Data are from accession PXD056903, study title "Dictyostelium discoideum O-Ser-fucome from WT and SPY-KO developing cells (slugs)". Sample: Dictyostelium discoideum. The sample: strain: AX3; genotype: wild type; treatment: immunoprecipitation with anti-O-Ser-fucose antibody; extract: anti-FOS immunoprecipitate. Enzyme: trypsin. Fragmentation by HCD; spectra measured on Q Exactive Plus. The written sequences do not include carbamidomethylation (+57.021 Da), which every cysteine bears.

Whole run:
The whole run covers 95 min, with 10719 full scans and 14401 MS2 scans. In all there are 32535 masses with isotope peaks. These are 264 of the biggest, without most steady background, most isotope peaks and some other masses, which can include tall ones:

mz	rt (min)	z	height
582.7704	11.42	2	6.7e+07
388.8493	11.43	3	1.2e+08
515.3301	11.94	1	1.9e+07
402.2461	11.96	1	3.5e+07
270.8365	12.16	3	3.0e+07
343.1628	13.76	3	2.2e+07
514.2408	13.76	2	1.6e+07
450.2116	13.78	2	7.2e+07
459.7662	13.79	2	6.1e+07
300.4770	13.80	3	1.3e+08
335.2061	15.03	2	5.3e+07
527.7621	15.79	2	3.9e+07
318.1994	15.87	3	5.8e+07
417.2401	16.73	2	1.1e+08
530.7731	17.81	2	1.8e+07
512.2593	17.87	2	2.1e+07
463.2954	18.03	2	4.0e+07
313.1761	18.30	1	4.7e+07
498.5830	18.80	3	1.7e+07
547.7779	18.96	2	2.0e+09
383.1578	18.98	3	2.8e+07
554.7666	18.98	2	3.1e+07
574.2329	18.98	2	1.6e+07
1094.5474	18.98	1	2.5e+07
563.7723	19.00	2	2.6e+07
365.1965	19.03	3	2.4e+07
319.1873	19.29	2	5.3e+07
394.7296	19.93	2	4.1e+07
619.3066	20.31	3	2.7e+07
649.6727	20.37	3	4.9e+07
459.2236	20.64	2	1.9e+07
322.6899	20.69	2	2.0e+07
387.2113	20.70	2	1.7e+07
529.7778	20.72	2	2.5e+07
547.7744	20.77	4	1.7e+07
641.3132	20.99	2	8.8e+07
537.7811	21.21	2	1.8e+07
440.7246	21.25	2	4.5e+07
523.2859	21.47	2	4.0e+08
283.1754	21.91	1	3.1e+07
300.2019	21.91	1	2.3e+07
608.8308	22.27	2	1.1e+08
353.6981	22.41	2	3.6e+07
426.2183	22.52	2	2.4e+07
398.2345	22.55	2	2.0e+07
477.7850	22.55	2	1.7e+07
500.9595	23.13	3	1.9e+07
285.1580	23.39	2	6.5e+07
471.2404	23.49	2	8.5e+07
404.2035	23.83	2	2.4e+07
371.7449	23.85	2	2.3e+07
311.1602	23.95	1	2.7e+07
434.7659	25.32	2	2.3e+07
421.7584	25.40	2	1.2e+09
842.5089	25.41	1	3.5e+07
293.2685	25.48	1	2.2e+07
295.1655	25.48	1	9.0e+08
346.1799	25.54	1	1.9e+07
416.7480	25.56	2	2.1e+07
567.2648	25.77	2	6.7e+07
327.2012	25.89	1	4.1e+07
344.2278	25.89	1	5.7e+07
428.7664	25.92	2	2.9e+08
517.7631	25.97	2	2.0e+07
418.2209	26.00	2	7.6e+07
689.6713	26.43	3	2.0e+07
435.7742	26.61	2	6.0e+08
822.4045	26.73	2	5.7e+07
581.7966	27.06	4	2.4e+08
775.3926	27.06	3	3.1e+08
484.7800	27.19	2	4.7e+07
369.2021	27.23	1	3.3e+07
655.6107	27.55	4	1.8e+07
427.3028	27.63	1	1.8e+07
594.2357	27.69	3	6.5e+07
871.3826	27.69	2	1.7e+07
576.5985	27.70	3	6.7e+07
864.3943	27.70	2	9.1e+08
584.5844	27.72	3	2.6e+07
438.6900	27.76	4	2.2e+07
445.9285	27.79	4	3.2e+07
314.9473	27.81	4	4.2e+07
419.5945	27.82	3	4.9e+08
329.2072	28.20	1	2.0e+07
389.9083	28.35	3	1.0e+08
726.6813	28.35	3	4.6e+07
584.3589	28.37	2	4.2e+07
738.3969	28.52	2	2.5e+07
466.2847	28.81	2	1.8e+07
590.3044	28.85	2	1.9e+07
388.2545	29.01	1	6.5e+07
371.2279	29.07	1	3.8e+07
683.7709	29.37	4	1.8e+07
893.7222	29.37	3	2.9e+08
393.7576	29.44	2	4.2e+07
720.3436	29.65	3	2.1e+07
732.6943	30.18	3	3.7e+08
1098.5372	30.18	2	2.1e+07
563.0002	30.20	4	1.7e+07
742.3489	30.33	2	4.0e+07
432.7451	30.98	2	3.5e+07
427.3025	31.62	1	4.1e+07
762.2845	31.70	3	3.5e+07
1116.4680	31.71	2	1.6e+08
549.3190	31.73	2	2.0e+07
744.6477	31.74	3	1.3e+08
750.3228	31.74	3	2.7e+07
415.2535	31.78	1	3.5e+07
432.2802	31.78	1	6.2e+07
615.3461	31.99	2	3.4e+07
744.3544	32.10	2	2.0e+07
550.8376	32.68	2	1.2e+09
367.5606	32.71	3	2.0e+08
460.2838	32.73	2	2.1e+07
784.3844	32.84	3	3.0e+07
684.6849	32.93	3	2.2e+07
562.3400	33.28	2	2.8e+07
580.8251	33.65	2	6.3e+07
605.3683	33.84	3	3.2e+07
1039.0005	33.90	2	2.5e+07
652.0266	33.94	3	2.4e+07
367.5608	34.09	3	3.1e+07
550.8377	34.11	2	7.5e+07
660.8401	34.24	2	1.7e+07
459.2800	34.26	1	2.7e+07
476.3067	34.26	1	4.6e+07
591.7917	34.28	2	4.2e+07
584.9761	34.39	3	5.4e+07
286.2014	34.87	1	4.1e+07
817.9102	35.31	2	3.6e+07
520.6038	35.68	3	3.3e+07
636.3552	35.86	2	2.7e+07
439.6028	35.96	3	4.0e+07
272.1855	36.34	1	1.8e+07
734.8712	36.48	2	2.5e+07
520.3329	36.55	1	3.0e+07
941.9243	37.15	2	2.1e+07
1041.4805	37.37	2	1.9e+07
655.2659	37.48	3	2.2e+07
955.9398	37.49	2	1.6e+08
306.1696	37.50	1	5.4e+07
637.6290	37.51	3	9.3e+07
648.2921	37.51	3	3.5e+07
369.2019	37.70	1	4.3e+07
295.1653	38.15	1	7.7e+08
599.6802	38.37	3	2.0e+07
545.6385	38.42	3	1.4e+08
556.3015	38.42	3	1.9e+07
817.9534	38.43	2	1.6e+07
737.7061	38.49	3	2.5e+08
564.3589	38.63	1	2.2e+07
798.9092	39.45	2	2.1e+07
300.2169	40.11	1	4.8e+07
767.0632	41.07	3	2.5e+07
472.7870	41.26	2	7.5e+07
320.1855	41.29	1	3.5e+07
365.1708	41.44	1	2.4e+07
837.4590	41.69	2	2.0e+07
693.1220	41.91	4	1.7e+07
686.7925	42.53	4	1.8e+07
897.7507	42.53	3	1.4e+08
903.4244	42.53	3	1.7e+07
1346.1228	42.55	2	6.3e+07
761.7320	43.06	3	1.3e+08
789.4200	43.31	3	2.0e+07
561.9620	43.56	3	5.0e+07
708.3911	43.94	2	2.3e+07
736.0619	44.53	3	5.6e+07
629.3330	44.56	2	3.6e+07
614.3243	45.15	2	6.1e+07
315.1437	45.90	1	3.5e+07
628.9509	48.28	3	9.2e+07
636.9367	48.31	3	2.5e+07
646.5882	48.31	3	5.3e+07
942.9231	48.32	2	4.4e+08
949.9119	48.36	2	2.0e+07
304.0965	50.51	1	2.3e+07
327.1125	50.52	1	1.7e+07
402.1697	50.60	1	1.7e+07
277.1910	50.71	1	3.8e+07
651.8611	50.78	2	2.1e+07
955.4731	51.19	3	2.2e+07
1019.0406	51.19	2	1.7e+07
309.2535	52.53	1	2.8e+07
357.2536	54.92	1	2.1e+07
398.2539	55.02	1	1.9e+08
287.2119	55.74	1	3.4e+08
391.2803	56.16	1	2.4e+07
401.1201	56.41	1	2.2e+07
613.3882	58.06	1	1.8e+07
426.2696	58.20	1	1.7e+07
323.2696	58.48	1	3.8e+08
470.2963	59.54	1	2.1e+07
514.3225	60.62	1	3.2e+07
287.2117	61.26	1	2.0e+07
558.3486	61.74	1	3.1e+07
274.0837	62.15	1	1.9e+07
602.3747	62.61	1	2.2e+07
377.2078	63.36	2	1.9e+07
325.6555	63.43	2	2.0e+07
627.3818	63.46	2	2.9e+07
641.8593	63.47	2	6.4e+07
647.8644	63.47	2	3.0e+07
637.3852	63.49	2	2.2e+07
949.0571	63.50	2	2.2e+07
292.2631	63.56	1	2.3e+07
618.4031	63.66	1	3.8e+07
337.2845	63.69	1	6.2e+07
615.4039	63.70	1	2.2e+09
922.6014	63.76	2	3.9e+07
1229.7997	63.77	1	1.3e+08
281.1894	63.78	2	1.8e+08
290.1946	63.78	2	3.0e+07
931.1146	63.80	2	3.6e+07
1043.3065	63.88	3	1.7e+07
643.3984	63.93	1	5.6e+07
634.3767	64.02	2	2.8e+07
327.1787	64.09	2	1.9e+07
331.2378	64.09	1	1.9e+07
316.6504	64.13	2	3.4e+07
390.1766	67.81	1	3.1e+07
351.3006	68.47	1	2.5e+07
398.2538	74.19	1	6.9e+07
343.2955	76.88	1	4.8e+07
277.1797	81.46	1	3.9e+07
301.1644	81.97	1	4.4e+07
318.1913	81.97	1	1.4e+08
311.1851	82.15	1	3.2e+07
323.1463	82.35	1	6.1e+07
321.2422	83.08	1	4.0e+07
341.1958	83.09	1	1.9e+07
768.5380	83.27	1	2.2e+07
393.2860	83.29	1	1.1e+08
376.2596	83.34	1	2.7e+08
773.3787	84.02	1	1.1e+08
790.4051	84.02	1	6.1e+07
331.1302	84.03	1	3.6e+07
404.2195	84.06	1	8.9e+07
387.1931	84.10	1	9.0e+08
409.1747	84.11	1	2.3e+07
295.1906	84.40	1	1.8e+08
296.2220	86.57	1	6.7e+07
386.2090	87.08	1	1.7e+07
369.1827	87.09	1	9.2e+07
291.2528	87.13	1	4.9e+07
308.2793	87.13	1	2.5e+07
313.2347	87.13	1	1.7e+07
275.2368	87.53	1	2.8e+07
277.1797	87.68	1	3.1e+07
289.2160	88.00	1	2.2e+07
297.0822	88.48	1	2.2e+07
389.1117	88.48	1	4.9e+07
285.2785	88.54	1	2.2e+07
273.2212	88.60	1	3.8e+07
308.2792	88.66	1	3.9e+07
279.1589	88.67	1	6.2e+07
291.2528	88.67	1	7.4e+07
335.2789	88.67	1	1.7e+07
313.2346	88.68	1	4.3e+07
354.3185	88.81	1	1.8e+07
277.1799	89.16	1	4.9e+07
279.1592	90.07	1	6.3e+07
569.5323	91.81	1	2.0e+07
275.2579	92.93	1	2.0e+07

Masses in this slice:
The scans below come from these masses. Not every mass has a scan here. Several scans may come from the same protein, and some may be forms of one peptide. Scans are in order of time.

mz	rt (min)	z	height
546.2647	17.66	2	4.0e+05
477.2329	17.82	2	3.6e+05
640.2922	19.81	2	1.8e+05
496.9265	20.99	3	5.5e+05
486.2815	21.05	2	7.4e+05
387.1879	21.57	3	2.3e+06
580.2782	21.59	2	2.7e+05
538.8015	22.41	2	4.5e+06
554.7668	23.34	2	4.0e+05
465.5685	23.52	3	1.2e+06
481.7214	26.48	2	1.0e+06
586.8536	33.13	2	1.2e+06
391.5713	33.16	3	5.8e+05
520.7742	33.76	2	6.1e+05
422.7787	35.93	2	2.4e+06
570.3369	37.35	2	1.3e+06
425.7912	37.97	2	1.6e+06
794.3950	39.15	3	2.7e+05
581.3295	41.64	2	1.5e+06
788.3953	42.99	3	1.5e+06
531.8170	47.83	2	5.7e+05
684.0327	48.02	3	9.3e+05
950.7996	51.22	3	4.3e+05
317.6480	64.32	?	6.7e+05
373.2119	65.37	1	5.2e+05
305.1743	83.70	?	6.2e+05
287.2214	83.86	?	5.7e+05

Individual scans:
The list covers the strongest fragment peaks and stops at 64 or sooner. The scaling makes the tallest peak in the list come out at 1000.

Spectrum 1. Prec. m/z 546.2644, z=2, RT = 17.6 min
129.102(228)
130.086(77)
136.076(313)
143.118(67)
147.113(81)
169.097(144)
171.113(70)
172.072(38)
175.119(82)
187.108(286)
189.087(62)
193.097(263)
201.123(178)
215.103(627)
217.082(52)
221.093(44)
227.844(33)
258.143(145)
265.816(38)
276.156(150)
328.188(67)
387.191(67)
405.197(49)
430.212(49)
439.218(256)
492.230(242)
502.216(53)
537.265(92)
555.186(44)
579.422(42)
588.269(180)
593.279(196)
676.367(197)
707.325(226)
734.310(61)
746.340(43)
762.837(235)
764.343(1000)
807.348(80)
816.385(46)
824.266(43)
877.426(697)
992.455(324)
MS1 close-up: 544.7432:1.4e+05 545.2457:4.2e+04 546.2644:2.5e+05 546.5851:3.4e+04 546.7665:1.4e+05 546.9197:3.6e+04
Rank 1: VDIGNTSEEK
Probability: 0.99
Protein: Small COPII coat GTPase SAR1A (sarA, Q559R0)
Fragment annotation: 147.113: y1; 276.156: y2; 405.197: y3; 492.230: y4; 593.279: y5; 707.325: y6; 764.343: y7; 877.426: y8; 439.218: y8(2+); 992.455: y9; 215.103: b2; 328.188: b3; 816.385: b8; 129.102: y1-H2O; 130.086: y1-NH3; 258.143: y2-H2O; 387.191: y3-H2O; 746.340: y7-H2O; 430.212: y8-H2O(2+); 187.108: a2; 537.265: precursor-H2O(2+); 143.118: int(IG-CO); 171.113: int(IG); 172.072: int(GN); 189.087: int(TS); 217.082: int(SE)

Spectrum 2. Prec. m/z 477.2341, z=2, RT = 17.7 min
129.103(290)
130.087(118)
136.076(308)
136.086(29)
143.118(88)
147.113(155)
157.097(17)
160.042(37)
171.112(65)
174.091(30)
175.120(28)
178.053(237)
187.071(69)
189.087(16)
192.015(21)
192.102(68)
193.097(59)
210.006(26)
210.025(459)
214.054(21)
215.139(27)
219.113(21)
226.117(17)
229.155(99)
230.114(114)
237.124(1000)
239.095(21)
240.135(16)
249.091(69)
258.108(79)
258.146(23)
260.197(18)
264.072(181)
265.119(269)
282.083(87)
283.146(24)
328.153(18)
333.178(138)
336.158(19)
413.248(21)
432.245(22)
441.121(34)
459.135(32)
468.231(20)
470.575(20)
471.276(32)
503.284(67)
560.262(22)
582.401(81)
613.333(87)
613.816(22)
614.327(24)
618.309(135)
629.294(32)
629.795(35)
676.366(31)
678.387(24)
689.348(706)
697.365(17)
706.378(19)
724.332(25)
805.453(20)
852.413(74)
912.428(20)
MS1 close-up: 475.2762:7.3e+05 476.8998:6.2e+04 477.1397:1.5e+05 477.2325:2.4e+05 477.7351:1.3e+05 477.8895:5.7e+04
Rank 1: TYADAVGEK
Probability: 0.99
Protein: Mitochondrial substrate carrier family protein N (mcfN, Q54BF6)
Fragment annotation: 147.113: y1; 333.178: y3; 432.245: y4; 503.284: y5; 618.309: y6; 689.348: y7; 852.413: y8; 265.119: b2; 336.158: b3; 129.103: y1-H2O; 130.087: y1-NH3; 258.146: y2-H2O; 237.124: a2; 468.231: precursor-H2O(2+); 143.118: int(AV-CO); 157.097: int(VG); 171.112: int(AV); 187.071: int(AD); 258.108: int(ADA); 136.076: imm Y

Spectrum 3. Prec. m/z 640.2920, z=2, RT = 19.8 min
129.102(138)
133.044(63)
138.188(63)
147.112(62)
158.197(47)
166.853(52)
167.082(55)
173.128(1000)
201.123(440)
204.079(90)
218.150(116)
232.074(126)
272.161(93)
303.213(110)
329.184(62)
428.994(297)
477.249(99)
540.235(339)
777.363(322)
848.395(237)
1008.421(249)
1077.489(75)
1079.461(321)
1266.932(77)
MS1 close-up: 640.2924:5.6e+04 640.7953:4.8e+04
Rank 1: SIACAGNEMQAK
Probability: 0.99
Protein: Major vault protein alpha (mvpA, P34118)
Fragment annotation: 147.112: y1; 218.150: y2; 477.249: y4; 777.363: y7; 848.395: y8; 1008.421: y9; 1079.461: y10; 540.235: y10(2+); 201.123: b2; 272.161: b3; 129.102: y1-H2O; 329.184: y3-NH3; 173.128: a2; 204.079: int(AC-CO); 232.074: int(AC); 133.044: imm C(cam)

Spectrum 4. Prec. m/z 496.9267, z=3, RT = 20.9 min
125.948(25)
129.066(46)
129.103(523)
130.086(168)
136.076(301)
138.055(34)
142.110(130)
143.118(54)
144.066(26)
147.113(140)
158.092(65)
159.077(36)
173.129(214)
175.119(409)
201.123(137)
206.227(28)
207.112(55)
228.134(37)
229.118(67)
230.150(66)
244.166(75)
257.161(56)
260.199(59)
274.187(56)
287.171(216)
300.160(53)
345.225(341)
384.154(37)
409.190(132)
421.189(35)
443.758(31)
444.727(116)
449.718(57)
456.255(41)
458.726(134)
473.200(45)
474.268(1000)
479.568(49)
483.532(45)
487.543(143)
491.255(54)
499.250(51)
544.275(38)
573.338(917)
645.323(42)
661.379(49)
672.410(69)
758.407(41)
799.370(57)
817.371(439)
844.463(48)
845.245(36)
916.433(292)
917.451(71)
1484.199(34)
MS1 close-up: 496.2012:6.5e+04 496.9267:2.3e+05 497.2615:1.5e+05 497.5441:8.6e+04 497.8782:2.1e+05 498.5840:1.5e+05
Rank 1: TKGEAGTGDVVEAVR
Probability: 0.98
Protein: Probable pyridoxal 5'-phosphate synthase subunit pdx1 (pdx1, Q54J47)
Fragment annotation: 175.119: y1; 274.187: y2; 345.225: y3; 474.268: y4; 573.338: y5; 672.410: y6; 844.463: y8; 230.150: b2; 287.171: b3; 544.275: b6; 645.323: b7; 817.371: b9; 409.190: b9(2+); 916.433: b10; 458.726: b10(2+); 158.092: y1-NH3; 257.161: y2-NH3; 456.255: y4-H2O; 799.370: b9-H2O; 449.718: b10-H2O(2+); 499.250: b11-H2O(2+); 491.255: precursor-NH3(3+); 129.066: int(AG); 159.077: int(GT); 201.123: int(VE-CO); 229.118: int(VE)

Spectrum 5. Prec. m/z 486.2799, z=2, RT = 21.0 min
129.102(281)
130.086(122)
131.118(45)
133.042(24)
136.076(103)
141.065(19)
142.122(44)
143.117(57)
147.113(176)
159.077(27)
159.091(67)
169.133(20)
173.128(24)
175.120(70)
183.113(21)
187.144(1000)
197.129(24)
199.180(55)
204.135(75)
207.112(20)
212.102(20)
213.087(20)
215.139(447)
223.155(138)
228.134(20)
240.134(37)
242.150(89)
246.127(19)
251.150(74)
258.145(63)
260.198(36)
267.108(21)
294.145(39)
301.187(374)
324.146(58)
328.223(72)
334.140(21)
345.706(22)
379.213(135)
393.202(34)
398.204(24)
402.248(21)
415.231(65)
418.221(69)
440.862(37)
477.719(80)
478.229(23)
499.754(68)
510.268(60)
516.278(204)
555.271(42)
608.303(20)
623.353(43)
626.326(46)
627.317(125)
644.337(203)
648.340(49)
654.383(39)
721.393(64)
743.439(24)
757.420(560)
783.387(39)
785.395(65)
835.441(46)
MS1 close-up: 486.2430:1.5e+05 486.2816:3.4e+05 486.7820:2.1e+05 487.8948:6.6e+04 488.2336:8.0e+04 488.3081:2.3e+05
Rank 1: TLLQTNPGK
Probability: 0.99
Protein: Mitochondrial substrate carrier family protein N (mcfN, Q54BF6)
Fragment annotation: 147.113: y1; 204.135: y2; 301.187: y3; 415.231: y4; 516.278: y5; 644.337: y6; 757.420: y7; 379.213: y7(2+); 215.139: b2; 328.223: b3; 129.102: y1-H2O; 130.086: y1-NH3; 398.204: y4-NH3; 626.326: y6-H2O; 197.129: b2-H2O; 187.144: a2; 212.102: int(NP); 242.150: int(LQ)

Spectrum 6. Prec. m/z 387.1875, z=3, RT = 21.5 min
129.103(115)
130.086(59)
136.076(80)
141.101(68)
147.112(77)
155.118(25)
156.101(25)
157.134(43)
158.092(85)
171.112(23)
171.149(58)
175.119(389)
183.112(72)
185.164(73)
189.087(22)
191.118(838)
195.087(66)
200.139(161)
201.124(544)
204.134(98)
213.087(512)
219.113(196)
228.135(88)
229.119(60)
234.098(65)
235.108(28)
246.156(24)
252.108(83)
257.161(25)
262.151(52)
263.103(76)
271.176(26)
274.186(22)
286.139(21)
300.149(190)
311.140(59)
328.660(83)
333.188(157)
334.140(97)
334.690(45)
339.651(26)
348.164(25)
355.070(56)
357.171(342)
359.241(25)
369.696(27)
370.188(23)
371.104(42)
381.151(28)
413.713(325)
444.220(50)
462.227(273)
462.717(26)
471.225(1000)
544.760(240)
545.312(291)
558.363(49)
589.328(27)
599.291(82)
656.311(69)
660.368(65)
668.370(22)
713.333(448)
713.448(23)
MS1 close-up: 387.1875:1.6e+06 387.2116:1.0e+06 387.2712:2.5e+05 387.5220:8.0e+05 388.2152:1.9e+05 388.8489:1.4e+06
Rank 1: AFDLGGHESAR
Probability: 0.99
Protein: Small COPII coat GTPase SAR1A (sarA, Q559R0)
Fragment annotation: 175.119: y1; 246.156: y2; 333.188: y3; 462.227: y4; 599.291: y5; 300.149: y5(2+); 656.311: y6; 328.660: y6(2+); 713.333: y7; 357.171: y7(2+); 413.713: y8(2+); 471.225: y9(2+); 544.760: y10(2+); 219.113: b2; 334.140: b3; 158.092: y1-NH3; 444.220: y4-H2O; 348.164: y7-H2O(2+); 462.717: y9-NH3(2+); 191.118: a2; 171.112: int(LG); 195.087: int(GH); 201.124: int(DL-CO); 228.135: int(LGG); 229.119: int(DL); 235.108: int(FD-CO); 252.108: int(GGH); 263.103: int(FD); 286.139: int(DLG); 381.151: int(GGHE)

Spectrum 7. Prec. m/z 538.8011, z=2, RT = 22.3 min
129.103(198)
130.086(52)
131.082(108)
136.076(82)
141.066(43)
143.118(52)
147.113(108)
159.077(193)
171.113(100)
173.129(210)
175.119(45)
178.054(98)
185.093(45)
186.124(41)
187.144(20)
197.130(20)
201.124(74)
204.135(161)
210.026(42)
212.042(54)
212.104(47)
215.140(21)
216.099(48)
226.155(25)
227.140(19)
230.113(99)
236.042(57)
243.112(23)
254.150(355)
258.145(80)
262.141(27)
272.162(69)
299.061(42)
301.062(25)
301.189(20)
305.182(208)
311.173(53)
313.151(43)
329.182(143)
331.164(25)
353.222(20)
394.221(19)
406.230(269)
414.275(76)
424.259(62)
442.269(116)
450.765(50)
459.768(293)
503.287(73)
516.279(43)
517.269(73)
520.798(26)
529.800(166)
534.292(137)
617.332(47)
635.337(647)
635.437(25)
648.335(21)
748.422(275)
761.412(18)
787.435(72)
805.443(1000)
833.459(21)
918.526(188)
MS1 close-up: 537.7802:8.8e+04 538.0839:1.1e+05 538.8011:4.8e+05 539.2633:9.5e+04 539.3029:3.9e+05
Rank 1: ASLGLTQTTGK
Probability: 0.99
Protein: Small COPII coat GTPase SAR1A (sarA, Q559R0)
Fragment annotation: 147.113: y1; 204.135: y2; 305.182: y3; 406.230: y4; 534.292: y5; 635.337: y6; 748.422: y7; 805.443: y8; 918.526: y9; 459.768: y9(2+); 503.287: y10(2+); 159.077: b2; 272.162: b3; 329.182: b4; 442.269: b5; 129.103: y1-H2O; 130.086: y1-NH3; 186.124: y2-H2O; 516.279: y5-H2O; 617.332: y6-H2O; 787.435: y8-H2O; 394.221: y8-H2O(2+); 450.765: y9-H2O(2+); 141.066: b2-H2O; 254.150: b3-H2O; 311.173: b4-H2O; 424.259: b5-H2O; 131.082: a2; 301.189: a4; 414.275: a5; 529.800: precursor-H2O(2+); 143.118: int(LG-CO); 171.113: int(LG); 173.129: int(SL-CO); 187.144: int(LT-CO); 197.130: int(LT-H2O); 201.124: int(SL); 212.104: int(TQ-H2O); 215.140: int(LT); 230.113: int(TQ); 258.145: int(SLG); 313.151: int(TQT-H2O); 331.164: int(TQT)

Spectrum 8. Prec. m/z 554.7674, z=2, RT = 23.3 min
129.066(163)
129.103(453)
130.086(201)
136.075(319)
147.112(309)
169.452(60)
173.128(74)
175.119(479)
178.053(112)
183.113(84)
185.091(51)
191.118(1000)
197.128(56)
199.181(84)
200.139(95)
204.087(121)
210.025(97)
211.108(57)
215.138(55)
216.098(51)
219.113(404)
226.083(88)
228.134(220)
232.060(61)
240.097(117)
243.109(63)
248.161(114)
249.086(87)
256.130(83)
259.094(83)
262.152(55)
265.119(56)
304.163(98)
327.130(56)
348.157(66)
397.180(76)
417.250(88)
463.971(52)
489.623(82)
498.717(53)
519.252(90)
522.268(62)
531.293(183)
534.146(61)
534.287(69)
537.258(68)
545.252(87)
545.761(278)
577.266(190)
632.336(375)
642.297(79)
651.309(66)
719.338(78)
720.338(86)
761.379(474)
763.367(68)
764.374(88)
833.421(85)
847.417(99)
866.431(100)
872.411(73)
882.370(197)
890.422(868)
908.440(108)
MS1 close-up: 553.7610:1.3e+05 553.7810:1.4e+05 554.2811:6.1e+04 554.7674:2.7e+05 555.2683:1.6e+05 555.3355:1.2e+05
Rank 1: AFEETNIER
Probability: 0.99
Protein: Dynein light chain, cytoplasmic (dlcB, Q86A88)
Fragment annotation: 175.119: y1; 304.163: y2; 417.250: y3; 531.293: y4; 632.336: y5; 761.379: y6; 890.422: y7; 519.252: y8(2+); 219.113: b2; 348.157: b3; 872.411: y7-H2O; 191.118: a2; 545.761: precursor-H2O(2+); 200.139: int(NI-CO); 216.098: int(TN); 228.134: int(NI); 259.094: int(EE)

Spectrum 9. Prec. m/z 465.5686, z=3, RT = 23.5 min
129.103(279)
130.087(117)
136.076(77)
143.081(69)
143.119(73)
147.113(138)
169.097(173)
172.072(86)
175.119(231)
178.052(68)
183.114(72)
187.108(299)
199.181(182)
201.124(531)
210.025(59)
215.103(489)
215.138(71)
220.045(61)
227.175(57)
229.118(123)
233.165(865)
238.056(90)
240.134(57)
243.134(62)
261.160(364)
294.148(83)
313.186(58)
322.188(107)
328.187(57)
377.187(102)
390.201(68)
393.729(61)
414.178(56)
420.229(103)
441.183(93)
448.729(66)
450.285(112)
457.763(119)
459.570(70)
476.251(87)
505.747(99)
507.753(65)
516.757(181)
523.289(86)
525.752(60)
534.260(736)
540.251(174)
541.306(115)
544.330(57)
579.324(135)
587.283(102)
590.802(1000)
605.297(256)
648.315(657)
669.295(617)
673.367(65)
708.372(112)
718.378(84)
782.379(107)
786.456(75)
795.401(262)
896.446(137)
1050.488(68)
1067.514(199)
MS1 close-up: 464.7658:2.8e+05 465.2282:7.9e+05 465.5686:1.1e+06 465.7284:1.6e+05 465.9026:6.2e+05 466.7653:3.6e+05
Compared with scan 1, this peptide measures about 303.17 Da heavier. Recurring here: that scan's b2 and b3. Moved by the same mass: scan 1's y1 to 450.285 (y3 here), y2 to 579.324 (y4 here), y3 to 708.372 (y5 here), y4 to 795.401 (y6 here), y5 to 896.446 (y7 here).
Rank 1: VDIGNTSEEKFR
Probability: 0.99
Protein: Small COPII coat GTPase SAR1A (sarA, Q559R0)
Fragment annotation: 175.119: y1; 322.188: y2; 450.285: y3; 579.324: y4; 708.372: y5; 795.401: y6; 896.446: y7; 448.729: y7(2+); 505.747: y8(2+); 1067.514: y9; 534.260: y9(2+); 590.802: y10(2+); 648.315: y11(2+); 215.103: b2; 328.187: b3; 1050.488: y9-NH3; 525.752: y9-NH3(2+); 187.108: a2; 459.570: precursor-H2O(3+); 172.072: int(GN); 201.124: int(DI-CO); 229.118: int(DI)

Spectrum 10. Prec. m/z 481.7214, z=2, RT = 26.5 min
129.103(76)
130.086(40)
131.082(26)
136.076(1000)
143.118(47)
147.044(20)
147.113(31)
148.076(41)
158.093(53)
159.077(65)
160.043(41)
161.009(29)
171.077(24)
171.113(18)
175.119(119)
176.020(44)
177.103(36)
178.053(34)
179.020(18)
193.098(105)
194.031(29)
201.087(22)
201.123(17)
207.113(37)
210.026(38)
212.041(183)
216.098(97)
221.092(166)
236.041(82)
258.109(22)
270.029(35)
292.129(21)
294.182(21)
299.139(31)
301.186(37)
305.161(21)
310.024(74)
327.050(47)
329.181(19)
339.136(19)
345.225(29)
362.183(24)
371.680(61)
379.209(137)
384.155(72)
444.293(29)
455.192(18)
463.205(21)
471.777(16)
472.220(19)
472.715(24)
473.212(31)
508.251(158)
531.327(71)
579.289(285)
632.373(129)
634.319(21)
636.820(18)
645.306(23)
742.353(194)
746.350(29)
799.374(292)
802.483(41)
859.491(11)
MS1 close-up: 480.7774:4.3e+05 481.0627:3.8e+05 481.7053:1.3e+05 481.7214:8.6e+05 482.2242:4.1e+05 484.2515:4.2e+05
Rank 1: YGYAEGFR
Probability: 0.99
Protein: Small COPII coat GTPase SAR1A (sarA, Q559R0)
Fragment annotation: 175.119: y1; 379.209: y3; 508.251: y4; 579.289: y5; 742.353: y6; 371.680: y6(2+); 799.374: y7; 221.092: b2; 384.155: b3; 455.192: b4; 158.093: y1-NH3; 305.161: y2-NH3; 362.183: y3-NH3; 193.098: a2; 472.715: precursor-H2O(2+); 473.212: precursor-NH3(2+); 201.087: int(AE); 258.109: int(AEG); 292.129: int(GYA); 136.076: imm Y

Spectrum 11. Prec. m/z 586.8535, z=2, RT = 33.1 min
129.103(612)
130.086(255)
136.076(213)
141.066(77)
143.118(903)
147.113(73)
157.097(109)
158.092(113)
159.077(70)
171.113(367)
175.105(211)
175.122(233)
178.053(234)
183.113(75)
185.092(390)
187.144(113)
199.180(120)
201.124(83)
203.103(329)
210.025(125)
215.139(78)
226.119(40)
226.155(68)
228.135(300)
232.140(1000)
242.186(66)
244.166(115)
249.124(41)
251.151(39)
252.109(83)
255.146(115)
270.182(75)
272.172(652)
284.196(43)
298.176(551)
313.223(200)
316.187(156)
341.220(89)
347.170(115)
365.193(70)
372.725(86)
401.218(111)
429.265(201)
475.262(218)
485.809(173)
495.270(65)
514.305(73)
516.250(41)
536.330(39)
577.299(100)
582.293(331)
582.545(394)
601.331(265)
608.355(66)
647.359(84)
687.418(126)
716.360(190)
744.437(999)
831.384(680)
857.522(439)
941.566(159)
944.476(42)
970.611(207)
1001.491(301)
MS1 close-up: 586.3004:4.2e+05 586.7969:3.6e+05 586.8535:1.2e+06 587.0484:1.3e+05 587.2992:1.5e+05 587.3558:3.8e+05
Rank 1: TTLLGVLKDGR
Probability: 0.99
Protein: Small COPII coat GTPase SAR1A (sarA, Q559R0)
Fragment annotation: 175.122: y1; 232.140: y2; 347.170: y3; 475.262: y4; 687.418: y6; 744.437: y7; 372.725: y7(2+); 857.522: y8; 970.611: y9; 485.809: y9(2+); 536.330: y10(2+); 203.103: b2; 316.187: b3; 429.265: b4; 941.566: b9; 158.092: y1-NH3; 185.092: b2-H2O; 298.176: b3-H2O; 175.105: a2; 129.103: int(GV-CO); 157.097: int(GV); 187.144: int(TL-CO); 215.139: int(TL); 242.186: int(LK); 270.182: int(LGV); 284.196: int(LLG)
Likely co-fragmented peptide: GLGIDDSLEPR (2+), giving 171.113: b2; 228.135: b3; 272.172: y2; 341.220: b4; 401.218: y3; 601.331: y5; 716.360: y6; 831.384: y7; 944.476: y8; 1001.491: y9

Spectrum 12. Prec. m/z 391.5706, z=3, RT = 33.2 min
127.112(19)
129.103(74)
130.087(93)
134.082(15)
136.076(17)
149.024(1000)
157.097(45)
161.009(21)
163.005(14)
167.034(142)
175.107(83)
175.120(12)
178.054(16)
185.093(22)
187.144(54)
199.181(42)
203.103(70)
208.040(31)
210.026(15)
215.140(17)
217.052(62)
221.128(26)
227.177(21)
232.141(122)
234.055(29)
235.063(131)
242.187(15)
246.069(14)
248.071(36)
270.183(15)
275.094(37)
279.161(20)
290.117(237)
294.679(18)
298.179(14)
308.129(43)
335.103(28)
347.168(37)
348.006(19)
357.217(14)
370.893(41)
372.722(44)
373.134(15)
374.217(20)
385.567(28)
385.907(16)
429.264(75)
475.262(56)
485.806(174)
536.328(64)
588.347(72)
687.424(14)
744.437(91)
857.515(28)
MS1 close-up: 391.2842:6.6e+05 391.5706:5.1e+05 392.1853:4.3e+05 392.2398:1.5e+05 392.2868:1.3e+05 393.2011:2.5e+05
The same neutral mass as scan 11, in a different charge state and at about the same time. The peaks in common include scan 11's y2, y3, y4, y7, y7(2+), y8, y9(2+) and y10(2+).
Rank 1: TTLLGVLKDGR
Probability: 0.99
Protein: Small COPII coat GTPase SAR1A (sarA, Q559R0)
Fragment annotation: 175.120: y1; 232.141: y2; 347.168: y3; 475.262: y4; 588.347: y5; 294.679: y5(2+); 744.437: y7; 372.722: y7(2+); 857.515: y8; 485.806: y9(2+); 536.328: y10(2+); 203.103: b2; 185.093: b2-H2O; 298.179: b3-H2O; 175.107: a2; 385.567: precursor-H2O(3+); 270.183: int(LGV)

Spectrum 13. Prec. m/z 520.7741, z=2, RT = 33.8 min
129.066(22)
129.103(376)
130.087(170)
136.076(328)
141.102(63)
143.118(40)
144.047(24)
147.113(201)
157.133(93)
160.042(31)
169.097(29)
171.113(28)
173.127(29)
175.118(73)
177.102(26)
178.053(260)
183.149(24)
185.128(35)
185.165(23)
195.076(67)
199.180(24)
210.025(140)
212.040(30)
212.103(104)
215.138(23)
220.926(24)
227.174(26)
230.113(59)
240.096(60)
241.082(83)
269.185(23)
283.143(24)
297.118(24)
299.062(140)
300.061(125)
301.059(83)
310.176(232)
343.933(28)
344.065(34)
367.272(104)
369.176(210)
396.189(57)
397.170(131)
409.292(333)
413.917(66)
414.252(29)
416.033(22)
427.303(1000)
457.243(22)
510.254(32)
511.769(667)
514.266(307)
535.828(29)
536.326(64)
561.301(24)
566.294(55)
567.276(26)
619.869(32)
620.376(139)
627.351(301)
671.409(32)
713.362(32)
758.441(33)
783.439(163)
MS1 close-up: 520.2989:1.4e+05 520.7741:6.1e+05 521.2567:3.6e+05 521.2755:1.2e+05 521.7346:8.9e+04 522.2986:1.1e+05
Rank 1: QEGVLGFYK
Probability: 0.99
Protein: Mitochondrial substrate carrier family protein N (mcfN, Q54BF6)
Fragment annotation: 147.113: y1; 310.176: y2; 457.243: y3; 514.266: y4; 627.351: y5; 783.439: y7; 129.103: y1-H2O; 130.087: y1-NH3; 240.096: b2-H2O; 241.082: b2-NH3; 297.118: b3-H2O; 396.189: b4-H2O; 397.170: b4-NH3; 510.254: b5-NH3; 566.294: b6-H2O; 567.276: b6-NH3; 713.362: b7-H2O; 230.113: a2; 511.769: precursor-H2O(2+); 143.118: int(LG-CO); 171.113: int(LG); 136.076: imm Y

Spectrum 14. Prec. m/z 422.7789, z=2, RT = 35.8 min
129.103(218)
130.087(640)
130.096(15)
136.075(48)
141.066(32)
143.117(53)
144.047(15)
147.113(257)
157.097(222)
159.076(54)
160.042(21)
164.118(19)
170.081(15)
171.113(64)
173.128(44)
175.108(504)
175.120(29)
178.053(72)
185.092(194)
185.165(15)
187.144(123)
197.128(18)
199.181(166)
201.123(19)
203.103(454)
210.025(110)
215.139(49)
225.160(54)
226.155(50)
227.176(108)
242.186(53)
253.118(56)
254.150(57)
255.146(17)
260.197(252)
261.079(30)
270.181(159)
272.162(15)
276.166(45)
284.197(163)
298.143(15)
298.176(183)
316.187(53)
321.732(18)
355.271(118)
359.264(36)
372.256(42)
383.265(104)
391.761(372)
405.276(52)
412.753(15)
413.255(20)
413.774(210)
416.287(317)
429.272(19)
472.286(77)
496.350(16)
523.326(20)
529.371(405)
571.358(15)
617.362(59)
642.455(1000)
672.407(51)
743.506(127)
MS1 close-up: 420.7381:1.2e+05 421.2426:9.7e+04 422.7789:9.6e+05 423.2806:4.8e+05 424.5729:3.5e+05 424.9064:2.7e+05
Against scan 12, this peptide measures about 328.15 Da lighter. The peaks in common include that scan's b2. Moved by the same mass, divided by the ion's charge: scan 12's y4 to 147.113 (y1 here), y5 to 260.197 (y2 here), y7 to 416.287 (y4 here), y8 to 529.371 (y5 here), y9(2+) to 321.732 (y6(2+) here).
Rank 1: TTLLGVLK
Probability: 0.99
Protein: Small COPII coat GTPase SAR1A (sarA, Q559R0)
Fragment annotation: 147.113: y1; 260.197: y2; 359.264: y3; 416.287: y4; 529.371: y5; 642.455: y6; 321.732: y6(2+); 743.506: y7; 372.256: y7(2+); 203.103: b2; 316.187: b3; 429.272: b4; 129.103: y1-H2O; 130.087: y1-NH3; 242.186: y2-H2O; 185.092: b2-H2O; 298.176: b3-H2O; 175.108: a2; 413.774: precursor-H2O(2+); 143.117: int(LG-CO); 157.097: int(GV); 171.113: int(LG); 187.144: int(TL-CO); 197.128: int(TL-H2O); 199.181: int(LL-CO); 215.139: int(TL); 227.176: int(LL); 270.181: int(LGV); 284.197: int(LLG); 383.265: int(LLGV)

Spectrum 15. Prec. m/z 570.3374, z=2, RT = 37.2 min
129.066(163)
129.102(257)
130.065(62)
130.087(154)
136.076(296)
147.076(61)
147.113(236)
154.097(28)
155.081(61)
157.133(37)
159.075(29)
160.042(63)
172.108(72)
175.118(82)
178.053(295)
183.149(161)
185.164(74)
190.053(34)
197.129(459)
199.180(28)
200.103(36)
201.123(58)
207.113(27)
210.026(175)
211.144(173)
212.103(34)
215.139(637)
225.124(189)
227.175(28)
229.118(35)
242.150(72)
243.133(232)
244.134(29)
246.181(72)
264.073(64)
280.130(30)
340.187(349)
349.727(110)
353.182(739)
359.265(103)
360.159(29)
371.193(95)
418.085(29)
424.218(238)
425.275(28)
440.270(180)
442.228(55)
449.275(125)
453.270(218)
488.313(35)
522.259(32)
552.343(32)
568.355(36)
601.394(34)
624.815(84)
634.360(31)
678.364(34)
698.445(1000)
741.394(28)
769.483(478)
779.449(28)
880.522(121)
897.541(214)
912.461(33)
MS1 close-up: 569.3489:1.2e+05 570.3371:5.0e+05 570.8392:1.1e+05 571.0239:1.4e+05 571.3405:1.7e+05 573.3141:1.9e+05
Rank 1: EIQAPLELVK
Probability: 0.99
Protein: Probable pyridoxal 5'-phosphate synthase subunit pdx1 (pdx1, Q54J47)
Fragment annotation: 147.113: y1; 246.181: y2; 359.265: y3; 488.313: y4; 601.394: y5; 698.445: y6; 349.727: y6(2+); 769.483: y7; 897.541: y8; 449.275: y8(2+); 243.133: b2; 371.193: b3; 442.228: b4; 129.102: y1-H2O; 130.087: y1-NH3; 880.522: y8-NH3; 440.270: y8-H2O(2+); 225.124: b2-H2O; 353.182: b3-H2O; 424.218: b4-H2O; 522.259: b5-NH3; 634.360: b6-H2O; 215.139: a2; 172.108: int(QA-CO); 183.149: int(PL-CO); 200.103: int(QA); 211.144: int(PL); 242.150: int(IQ); 340.187: int(PLE); 453.270: int(PLEL); 552.343: int(PLELV)

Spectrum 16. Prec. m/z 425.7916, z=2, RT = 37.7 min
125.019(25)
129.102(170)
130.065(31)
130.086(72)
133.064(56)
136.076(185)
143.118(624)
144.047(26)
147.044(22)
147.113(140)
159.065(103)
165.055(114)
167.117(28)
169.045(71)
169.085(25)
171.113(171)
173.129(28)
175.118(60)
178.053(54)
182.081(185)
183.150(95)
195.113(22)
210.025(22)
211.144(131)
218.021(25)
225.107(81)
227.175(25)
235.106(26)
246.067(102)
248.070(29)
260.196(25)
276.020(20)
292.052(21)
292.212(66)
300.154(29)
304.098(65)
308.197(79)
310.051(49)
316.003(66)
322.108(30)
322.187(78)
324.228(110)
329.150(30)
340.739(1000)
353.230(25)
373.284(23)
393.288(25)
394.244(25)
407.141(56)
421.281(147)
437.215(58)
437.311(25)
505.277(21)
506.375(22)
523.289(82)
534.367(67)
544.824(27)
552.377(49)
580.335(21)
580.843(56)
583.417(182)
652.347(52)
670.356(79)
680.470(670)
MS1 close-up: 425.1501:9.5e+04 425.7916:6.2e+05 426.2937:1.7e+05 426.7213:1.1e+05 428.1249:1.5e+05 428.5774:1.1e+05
Rank 1: GLPPILLK
Probability: 0.70
Not ruled out: other, probability 0.30
Protein: Mitochondrial substrate carrier family protein N (mcfN, Q54BF6), if the peptide is right
Fragment annotation: 147.113: y1; 260.196: y2; 373.284: y3; 583.417: y5; 292.212: y5(2+); 680.470: y6; 340.739: y6(2+); 171.113: b2; 129.102: y1-H2O; 130.086: y1-NH3; 143.118: a2; 167.117: int(PP-CO); 183.150: int(LP-CO); 195.113: int(PP); 211.144: int(LP); 227.175: int(IL); 308.197: int(LPP); 324.228: int(PIL); 421.281: int(LPPI); 437.311: int(PILL); 534.367: int(PPILL)

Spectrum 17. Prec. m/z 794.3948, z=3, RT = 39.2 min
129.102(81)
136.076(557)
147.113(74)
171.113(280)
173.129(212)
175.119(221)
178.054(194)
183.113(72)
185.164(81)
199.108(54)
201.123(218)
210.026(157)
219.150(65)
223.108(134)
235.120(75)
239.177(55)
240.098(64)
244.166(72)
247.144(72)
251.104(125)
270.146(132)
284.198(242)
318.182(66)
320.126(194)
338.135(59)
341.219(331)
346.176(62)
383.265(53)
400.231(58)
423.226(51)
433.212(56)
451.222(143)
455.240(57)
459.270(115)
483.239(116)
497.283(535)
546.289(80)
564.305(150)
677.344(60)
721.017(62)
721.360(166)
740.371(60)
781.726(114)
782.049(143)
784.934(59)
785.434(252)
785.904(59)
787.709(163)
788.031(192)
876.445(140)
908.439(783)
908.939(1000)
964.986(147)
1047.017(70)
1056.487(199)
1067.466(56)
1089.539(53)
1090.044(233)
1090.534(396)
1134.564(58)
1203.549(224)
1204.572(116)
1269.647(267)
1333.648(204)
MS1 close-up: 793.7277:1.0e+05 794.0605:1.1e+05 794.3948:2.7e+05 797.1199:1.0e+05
Rank 1: LSSYLPTFHPTSEELAM(+15.99)GNIR picked at isotope +2
Probability: 0.90
Protein: Small COPII coat GTPase SAR1A (sarA, Q559R0)
Fragment annotation: 175.119: y1; 459.270: y4; 677.344: y6; 1333.648: y12; 908.439: y16(2+); 964.986: y17(2+); 1090.044: y19(2+); 201.123: b2; 451.222: b4; 564.305: b5; 1269.647: y12-CH4SO; 876.445: y16-CH4SO(2+); 183.113: b2-H2O; 270.146: b3-H2O; 433.212: b4-H2O; 546.289: b5-H2O; 173.129: a2; 423.226: a4; 320.126: int(SSY-H2O); 338.135: int(SSY); 346.176: int(PTF); 483.239: int(PTFH); 136.076: imm Y; 908.939: y16(2+) iso1

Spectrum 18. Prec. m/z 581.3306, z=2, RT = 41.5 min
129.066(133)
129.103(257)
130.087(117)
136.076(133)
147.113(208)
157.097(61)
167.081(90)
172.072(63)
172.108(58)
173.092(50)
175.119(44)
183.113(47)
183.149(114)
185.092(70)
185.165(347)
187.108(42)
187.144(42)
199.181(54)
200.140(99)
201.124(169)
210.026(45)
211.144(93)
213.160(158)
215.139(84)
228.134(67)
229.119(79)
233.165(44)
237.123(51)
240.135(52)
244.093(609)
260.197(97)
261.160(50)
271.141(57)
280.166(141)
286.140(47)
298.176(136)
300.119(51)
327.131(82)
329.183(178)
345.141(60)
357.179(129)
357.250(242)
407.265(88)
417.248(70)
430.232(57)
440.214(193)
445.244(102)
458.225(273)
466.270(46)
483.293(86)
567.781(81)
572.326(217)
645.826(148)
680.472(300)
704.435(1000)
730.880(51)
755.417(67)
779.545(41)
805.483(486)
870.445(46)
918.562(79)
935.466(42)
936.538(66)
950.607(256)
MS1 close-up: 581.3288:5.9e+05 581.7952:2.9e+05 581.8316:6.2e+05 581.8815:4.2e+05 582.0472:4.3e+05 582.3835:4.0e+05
Rank 1: AGDLTPSLFLK
Probability: 0.99
Protein: Mitochondrial substrate carrier family protein N (mcfN, Q54BF6)
Fragment annotation: 147.113: y1; 260.197: y2; 407.265: y3; 704.435: y6; 805.483: y7; 918.562: y8; 129.066: b2; 244.093: b3; 357.179: b4; 458.225: b5; 129.103: y1-H2O; 130.087: y1-NH3; 440.214: b5-H2O; 329.183: a4; 430.232: a5; 572.326: precursor-H2O(2+); 157.097: int(PS-CO); 167.081: int(PS-H2O); 183.113: int(SL-H2O); 185.092: int(PS); 187.144: int(LT-CO); 201.124: int(SL); 215.139: int(LT); 229.119: int(DL); 233.165: int(LF-CO); 261.160: int(LF); 280.166: int(PSL-H2O); 286.140: int(GDL); 298.176: int(PSL); 445.244: int(PSLF)

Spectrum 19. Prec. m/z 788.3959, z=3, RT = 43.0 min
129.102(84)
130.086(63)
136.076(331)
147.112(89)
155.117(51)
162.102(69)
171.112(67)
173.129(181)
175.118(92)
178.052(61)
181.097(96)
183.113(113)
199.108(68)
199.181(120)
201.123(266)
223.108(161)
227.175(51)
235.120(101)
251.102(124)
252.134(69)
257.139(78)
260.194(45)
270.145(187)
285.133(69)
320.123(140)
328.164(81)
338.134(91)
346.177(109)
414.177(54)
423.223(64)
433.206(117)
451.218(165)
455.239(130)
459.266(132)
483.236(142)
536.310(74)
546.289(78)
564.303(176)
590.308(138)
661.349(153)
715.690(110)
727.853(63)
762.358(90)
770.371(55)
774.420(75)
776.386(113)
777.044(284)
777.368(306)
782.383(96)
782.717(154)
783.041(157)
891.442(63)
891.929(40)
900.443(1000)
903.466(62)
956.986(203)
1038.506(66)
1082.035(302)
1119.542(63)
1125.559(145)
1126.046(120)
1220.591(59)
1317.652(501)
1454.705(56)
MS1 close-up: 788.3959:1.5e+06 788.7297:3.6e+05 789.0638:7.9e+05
Rank 1: LSSYLPTFHPTSEELAMGNIR
Probability: 0.99
Protein: Small COPII coat GTPase SAR1A (sarA, Q559R0)
Fragment annotation: 175.118: y1; 459.266: y4; 590.308: y5; 774.420: y7; 903.466: y8; 1119.542: y10; 1220.591: y11; 1317.652: y12; 1454.705: y13; 727.853: y13(2+); 900.443: y16(2+); 956.986: y17(2+); 1082.035: y19(2+); 1125.559: y20(2+); 201.123: b2; 451.218: b4; 564.303: b5; 661.349: b6; 1038.506: b19(2+); 891.442: y16-H2O(2+); 891.929: y16-NH3(2+); 183.113: b2-H2O; 270.145: b3-H2O; 433.206: b4-H2O; 546.289: b5-H2O; 173.129: a2; 423.223: a4; 536.310: a5; 782.383: precursor-H2O(3+); 782.717: precursor-NH3(3+); 171.112: int(PT-CO); 181.097: int(PT-H2O); 199.108: int(PT); 223.108: int(SY-CO); 235.120: int(HP); 251.102: int(SY); 257.139: int(FH-CO); 285.133: int(FH); 320.123: int(SSY-H2O); 328.164: int(PTF-H2O); 338.134: int(SSY); 346.177: int(PTF); 483.236: int(PTFH); 136.076: imm Y

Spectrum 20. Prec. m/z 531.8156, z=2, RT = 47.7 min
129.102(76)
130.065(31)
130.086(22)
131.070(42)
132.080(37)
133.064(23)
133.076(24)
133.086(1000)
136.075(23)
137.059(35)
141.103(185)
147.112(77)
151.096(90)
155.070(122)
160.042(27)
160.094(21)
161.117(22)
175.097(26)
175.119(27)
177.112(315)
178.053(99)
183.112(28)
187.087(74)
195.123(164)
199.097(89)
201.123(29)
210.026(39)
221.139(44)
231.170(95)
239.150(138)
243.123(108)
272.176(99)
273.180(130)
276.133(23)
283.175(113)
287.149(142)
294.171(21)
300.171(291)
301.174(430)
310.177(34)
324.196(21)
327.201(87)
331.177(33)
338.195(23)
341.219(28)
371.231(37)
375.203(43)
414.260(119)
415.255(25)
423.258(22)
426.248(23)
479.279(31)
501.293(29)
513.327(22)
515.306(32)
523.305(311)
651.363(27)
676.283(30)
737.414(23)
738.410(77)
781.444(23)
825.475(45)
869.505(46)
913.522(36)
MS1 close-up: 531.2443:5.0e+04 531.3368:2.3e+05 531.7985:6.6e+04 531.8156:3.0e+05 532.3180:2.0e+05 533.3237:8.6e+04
Rank 1: none found

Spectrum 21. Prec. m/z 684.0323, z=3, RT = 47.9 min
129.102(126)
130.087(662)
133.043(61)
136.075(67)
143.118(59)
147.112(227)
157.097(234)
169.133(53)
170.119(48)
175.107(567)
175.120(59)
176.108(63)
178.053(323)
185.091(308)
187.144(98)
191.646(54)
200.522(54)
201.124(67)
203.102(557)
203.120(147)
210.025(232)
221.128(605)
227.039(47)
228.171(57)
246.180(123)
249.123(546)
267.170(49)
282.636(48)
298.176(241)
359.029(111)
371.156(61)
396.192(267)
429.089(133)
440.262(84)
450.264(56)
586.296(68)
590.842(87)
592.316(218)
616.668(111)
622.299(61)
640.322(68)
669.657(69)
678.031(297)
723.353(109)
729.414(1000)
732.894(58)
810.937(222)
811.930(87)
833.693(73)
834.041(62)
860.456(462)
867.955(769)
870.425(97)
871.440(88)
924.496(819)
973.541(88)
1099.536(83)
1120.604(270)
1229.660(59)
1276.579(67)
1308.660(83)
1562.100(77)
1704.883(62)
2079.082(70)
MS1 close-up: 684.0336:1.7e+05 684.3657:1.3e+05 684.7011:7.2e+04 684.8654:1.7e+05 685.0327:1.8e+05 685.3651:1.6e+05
Rank 1: TTLNGVRPIEVFMCSVVK
Probability: 0.99
Protein: Small COPII coat GTPase SAR1A (sarA, Q559R0)
Fragment annotation: 147.112: y1; 246.180: y2; 592.316: y5; 723.353: y6; 870.425: y7; 1308.660: y11; 732.894: y12(2+); 810.937: y14(2+); 867.955: y15(2+); 924.496: y16(2+); 616.668: y16(3+); 203.102: b2; 590.842: b11(2+); 129.102: y1-H2O; 130.087: y1-NH3; 228.171: y2-H2O; 185.091: b2-H2O; 298.176: b3-H2O; 175.107: a2; 678.031: precursor-H2O(3+); 157.097: int(GV); 133.043: imm C(cam)
Likely co-fragmented peptide: TFFLMPGESLVK (2+), giving 249.123: b2; 396.192: b3; 729.414: y7; 860.456: y8; 973.541: y9; 1120.604: y10

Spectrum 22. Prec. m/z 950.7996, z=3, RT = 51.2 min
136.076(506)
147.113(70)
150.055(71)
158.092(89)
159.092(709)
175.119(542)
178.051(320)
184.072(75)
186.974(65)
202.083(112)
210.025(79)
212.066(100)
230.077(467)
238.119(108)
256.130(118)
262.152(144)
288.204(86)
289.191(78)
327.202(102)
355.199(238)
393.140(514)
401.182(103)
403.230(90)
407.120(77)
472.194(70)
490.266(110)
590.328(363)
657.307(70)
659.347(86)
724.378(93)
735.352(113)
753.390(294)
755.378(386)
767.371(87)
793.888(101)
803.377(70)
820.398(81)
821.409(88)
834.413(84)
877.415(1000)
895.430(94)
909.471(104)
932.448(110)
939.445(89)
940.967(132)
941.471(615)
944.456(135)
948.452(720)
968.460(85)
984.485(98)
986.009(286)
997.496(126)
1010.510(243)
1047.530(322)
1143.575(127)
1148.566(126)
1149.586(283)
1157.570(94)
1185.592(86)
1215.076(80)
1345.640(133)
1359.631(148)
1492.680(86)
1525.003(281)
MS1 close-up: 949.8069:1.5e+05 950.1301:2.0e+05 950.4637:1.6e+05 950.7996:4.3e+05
Rank 1: SPLNLFDTANGIIGNNNQMVNMSNAAK picked at isotope +2
Probability: 0.65
Not ruled out: other, probability 0.35
Protein: Major vault protein alpha (mvpA, P34118), if the peptide is right
Fragment annotation: 147.113: y1; 289.191: y3; 403.230: y4; 490.266: y5; 735.352: y7; 834.413: y8; 1492.680: y14; 803.377: y15(2+); 948.452: y9-NH3; 941.471: b9-H2O; 944.456: precursor-NH3(3+)

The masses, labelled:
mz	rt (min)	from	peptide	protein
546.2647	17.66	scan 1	VDIGNTSEEK	sarA
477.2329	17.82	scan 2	TYADAVGEK	mcfN
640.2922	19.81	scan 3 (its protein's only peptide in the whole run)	SIACAGNEMQAK	mvpA (rests on one peptide)
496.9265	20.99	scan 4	TKGEAGTGDVVEAVR	pdx1
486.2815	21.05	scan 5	TLLQTNPGK	mcfN
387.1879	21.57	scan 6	AFDLGGHESAR	sarA
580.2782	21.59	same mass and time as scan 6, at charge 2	AFDLGGHESAR	sarA
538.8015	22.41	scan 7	ASLGLTQTTGK	sarA
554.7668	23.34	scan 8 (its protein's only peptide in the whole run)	AFEETNIER	dlcB (rests on one peptide)
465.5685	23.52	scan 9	VDIGNTSEEKFR	sarA
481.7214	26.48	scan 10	YGYAEGFR	sarA
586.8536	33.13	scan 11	TTLLGVLKDGR	sarA
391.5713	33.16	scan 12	TTLLGVLKDGR	sarA
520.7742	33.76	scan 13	QEGVLGFYK	mcfN
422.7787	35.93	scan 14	TTLLGVLK	sarA
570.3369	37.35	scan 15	EIQAPLELVK	pdx1
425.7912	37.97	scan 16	GLPPILLK (uncertain)	mcfN, if the peptide is right
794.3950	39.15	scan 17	LSSYLPTFHPTSEELAM(+15.99)GNIR picked at isotope +2	sarA
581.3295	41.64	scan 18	AGDLTPSLFLK	mcfN
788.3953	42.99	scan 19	LSSYLPTFHPTSEELAMGNIR	sarA
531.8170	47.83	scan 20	unlabelled	-
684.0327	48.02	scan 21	TTLNGVRPIEVFMCSVVK	sarA
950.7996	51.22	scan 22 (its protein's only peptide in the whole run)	SPLNLFDTANGIIGNNNQMVNMSNAAK picked at isotope +2 (uncertain)	mvpA, if the peptide is right (rests on one peptide)
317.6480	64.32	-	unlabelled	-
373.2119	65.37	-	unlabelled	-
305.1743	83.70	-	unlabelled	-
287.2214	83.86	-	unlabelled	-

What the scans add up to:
- Scans 1, 6, 7, 9, 10, 11, 12, 14, 17, 19 and 21: 9 peptides of Small COPII coat GTPase SAR1A (sarA, Q559R0). These scans cover residues 34-65, 68-78, 131-153, 156-173 and 175-182 of its 188 residues.
- Scans 2, 5, 13 and 18: 4 peptides of Mitochondrial substrate carrier family protein N (mcfN, Q54BF6). These scans cover residues 2-12, 36-44, 92-100 and 154-162 of its 298 residues. Scan 16 may belong here too.
- Scans 4 and 15: 2 peptides of Probable pyridoxal 5'-phosphate synthase subunit pdx1 (pdx1, Q54J47). These scans cover residues 157-171 and 197-206 of its 305 residues.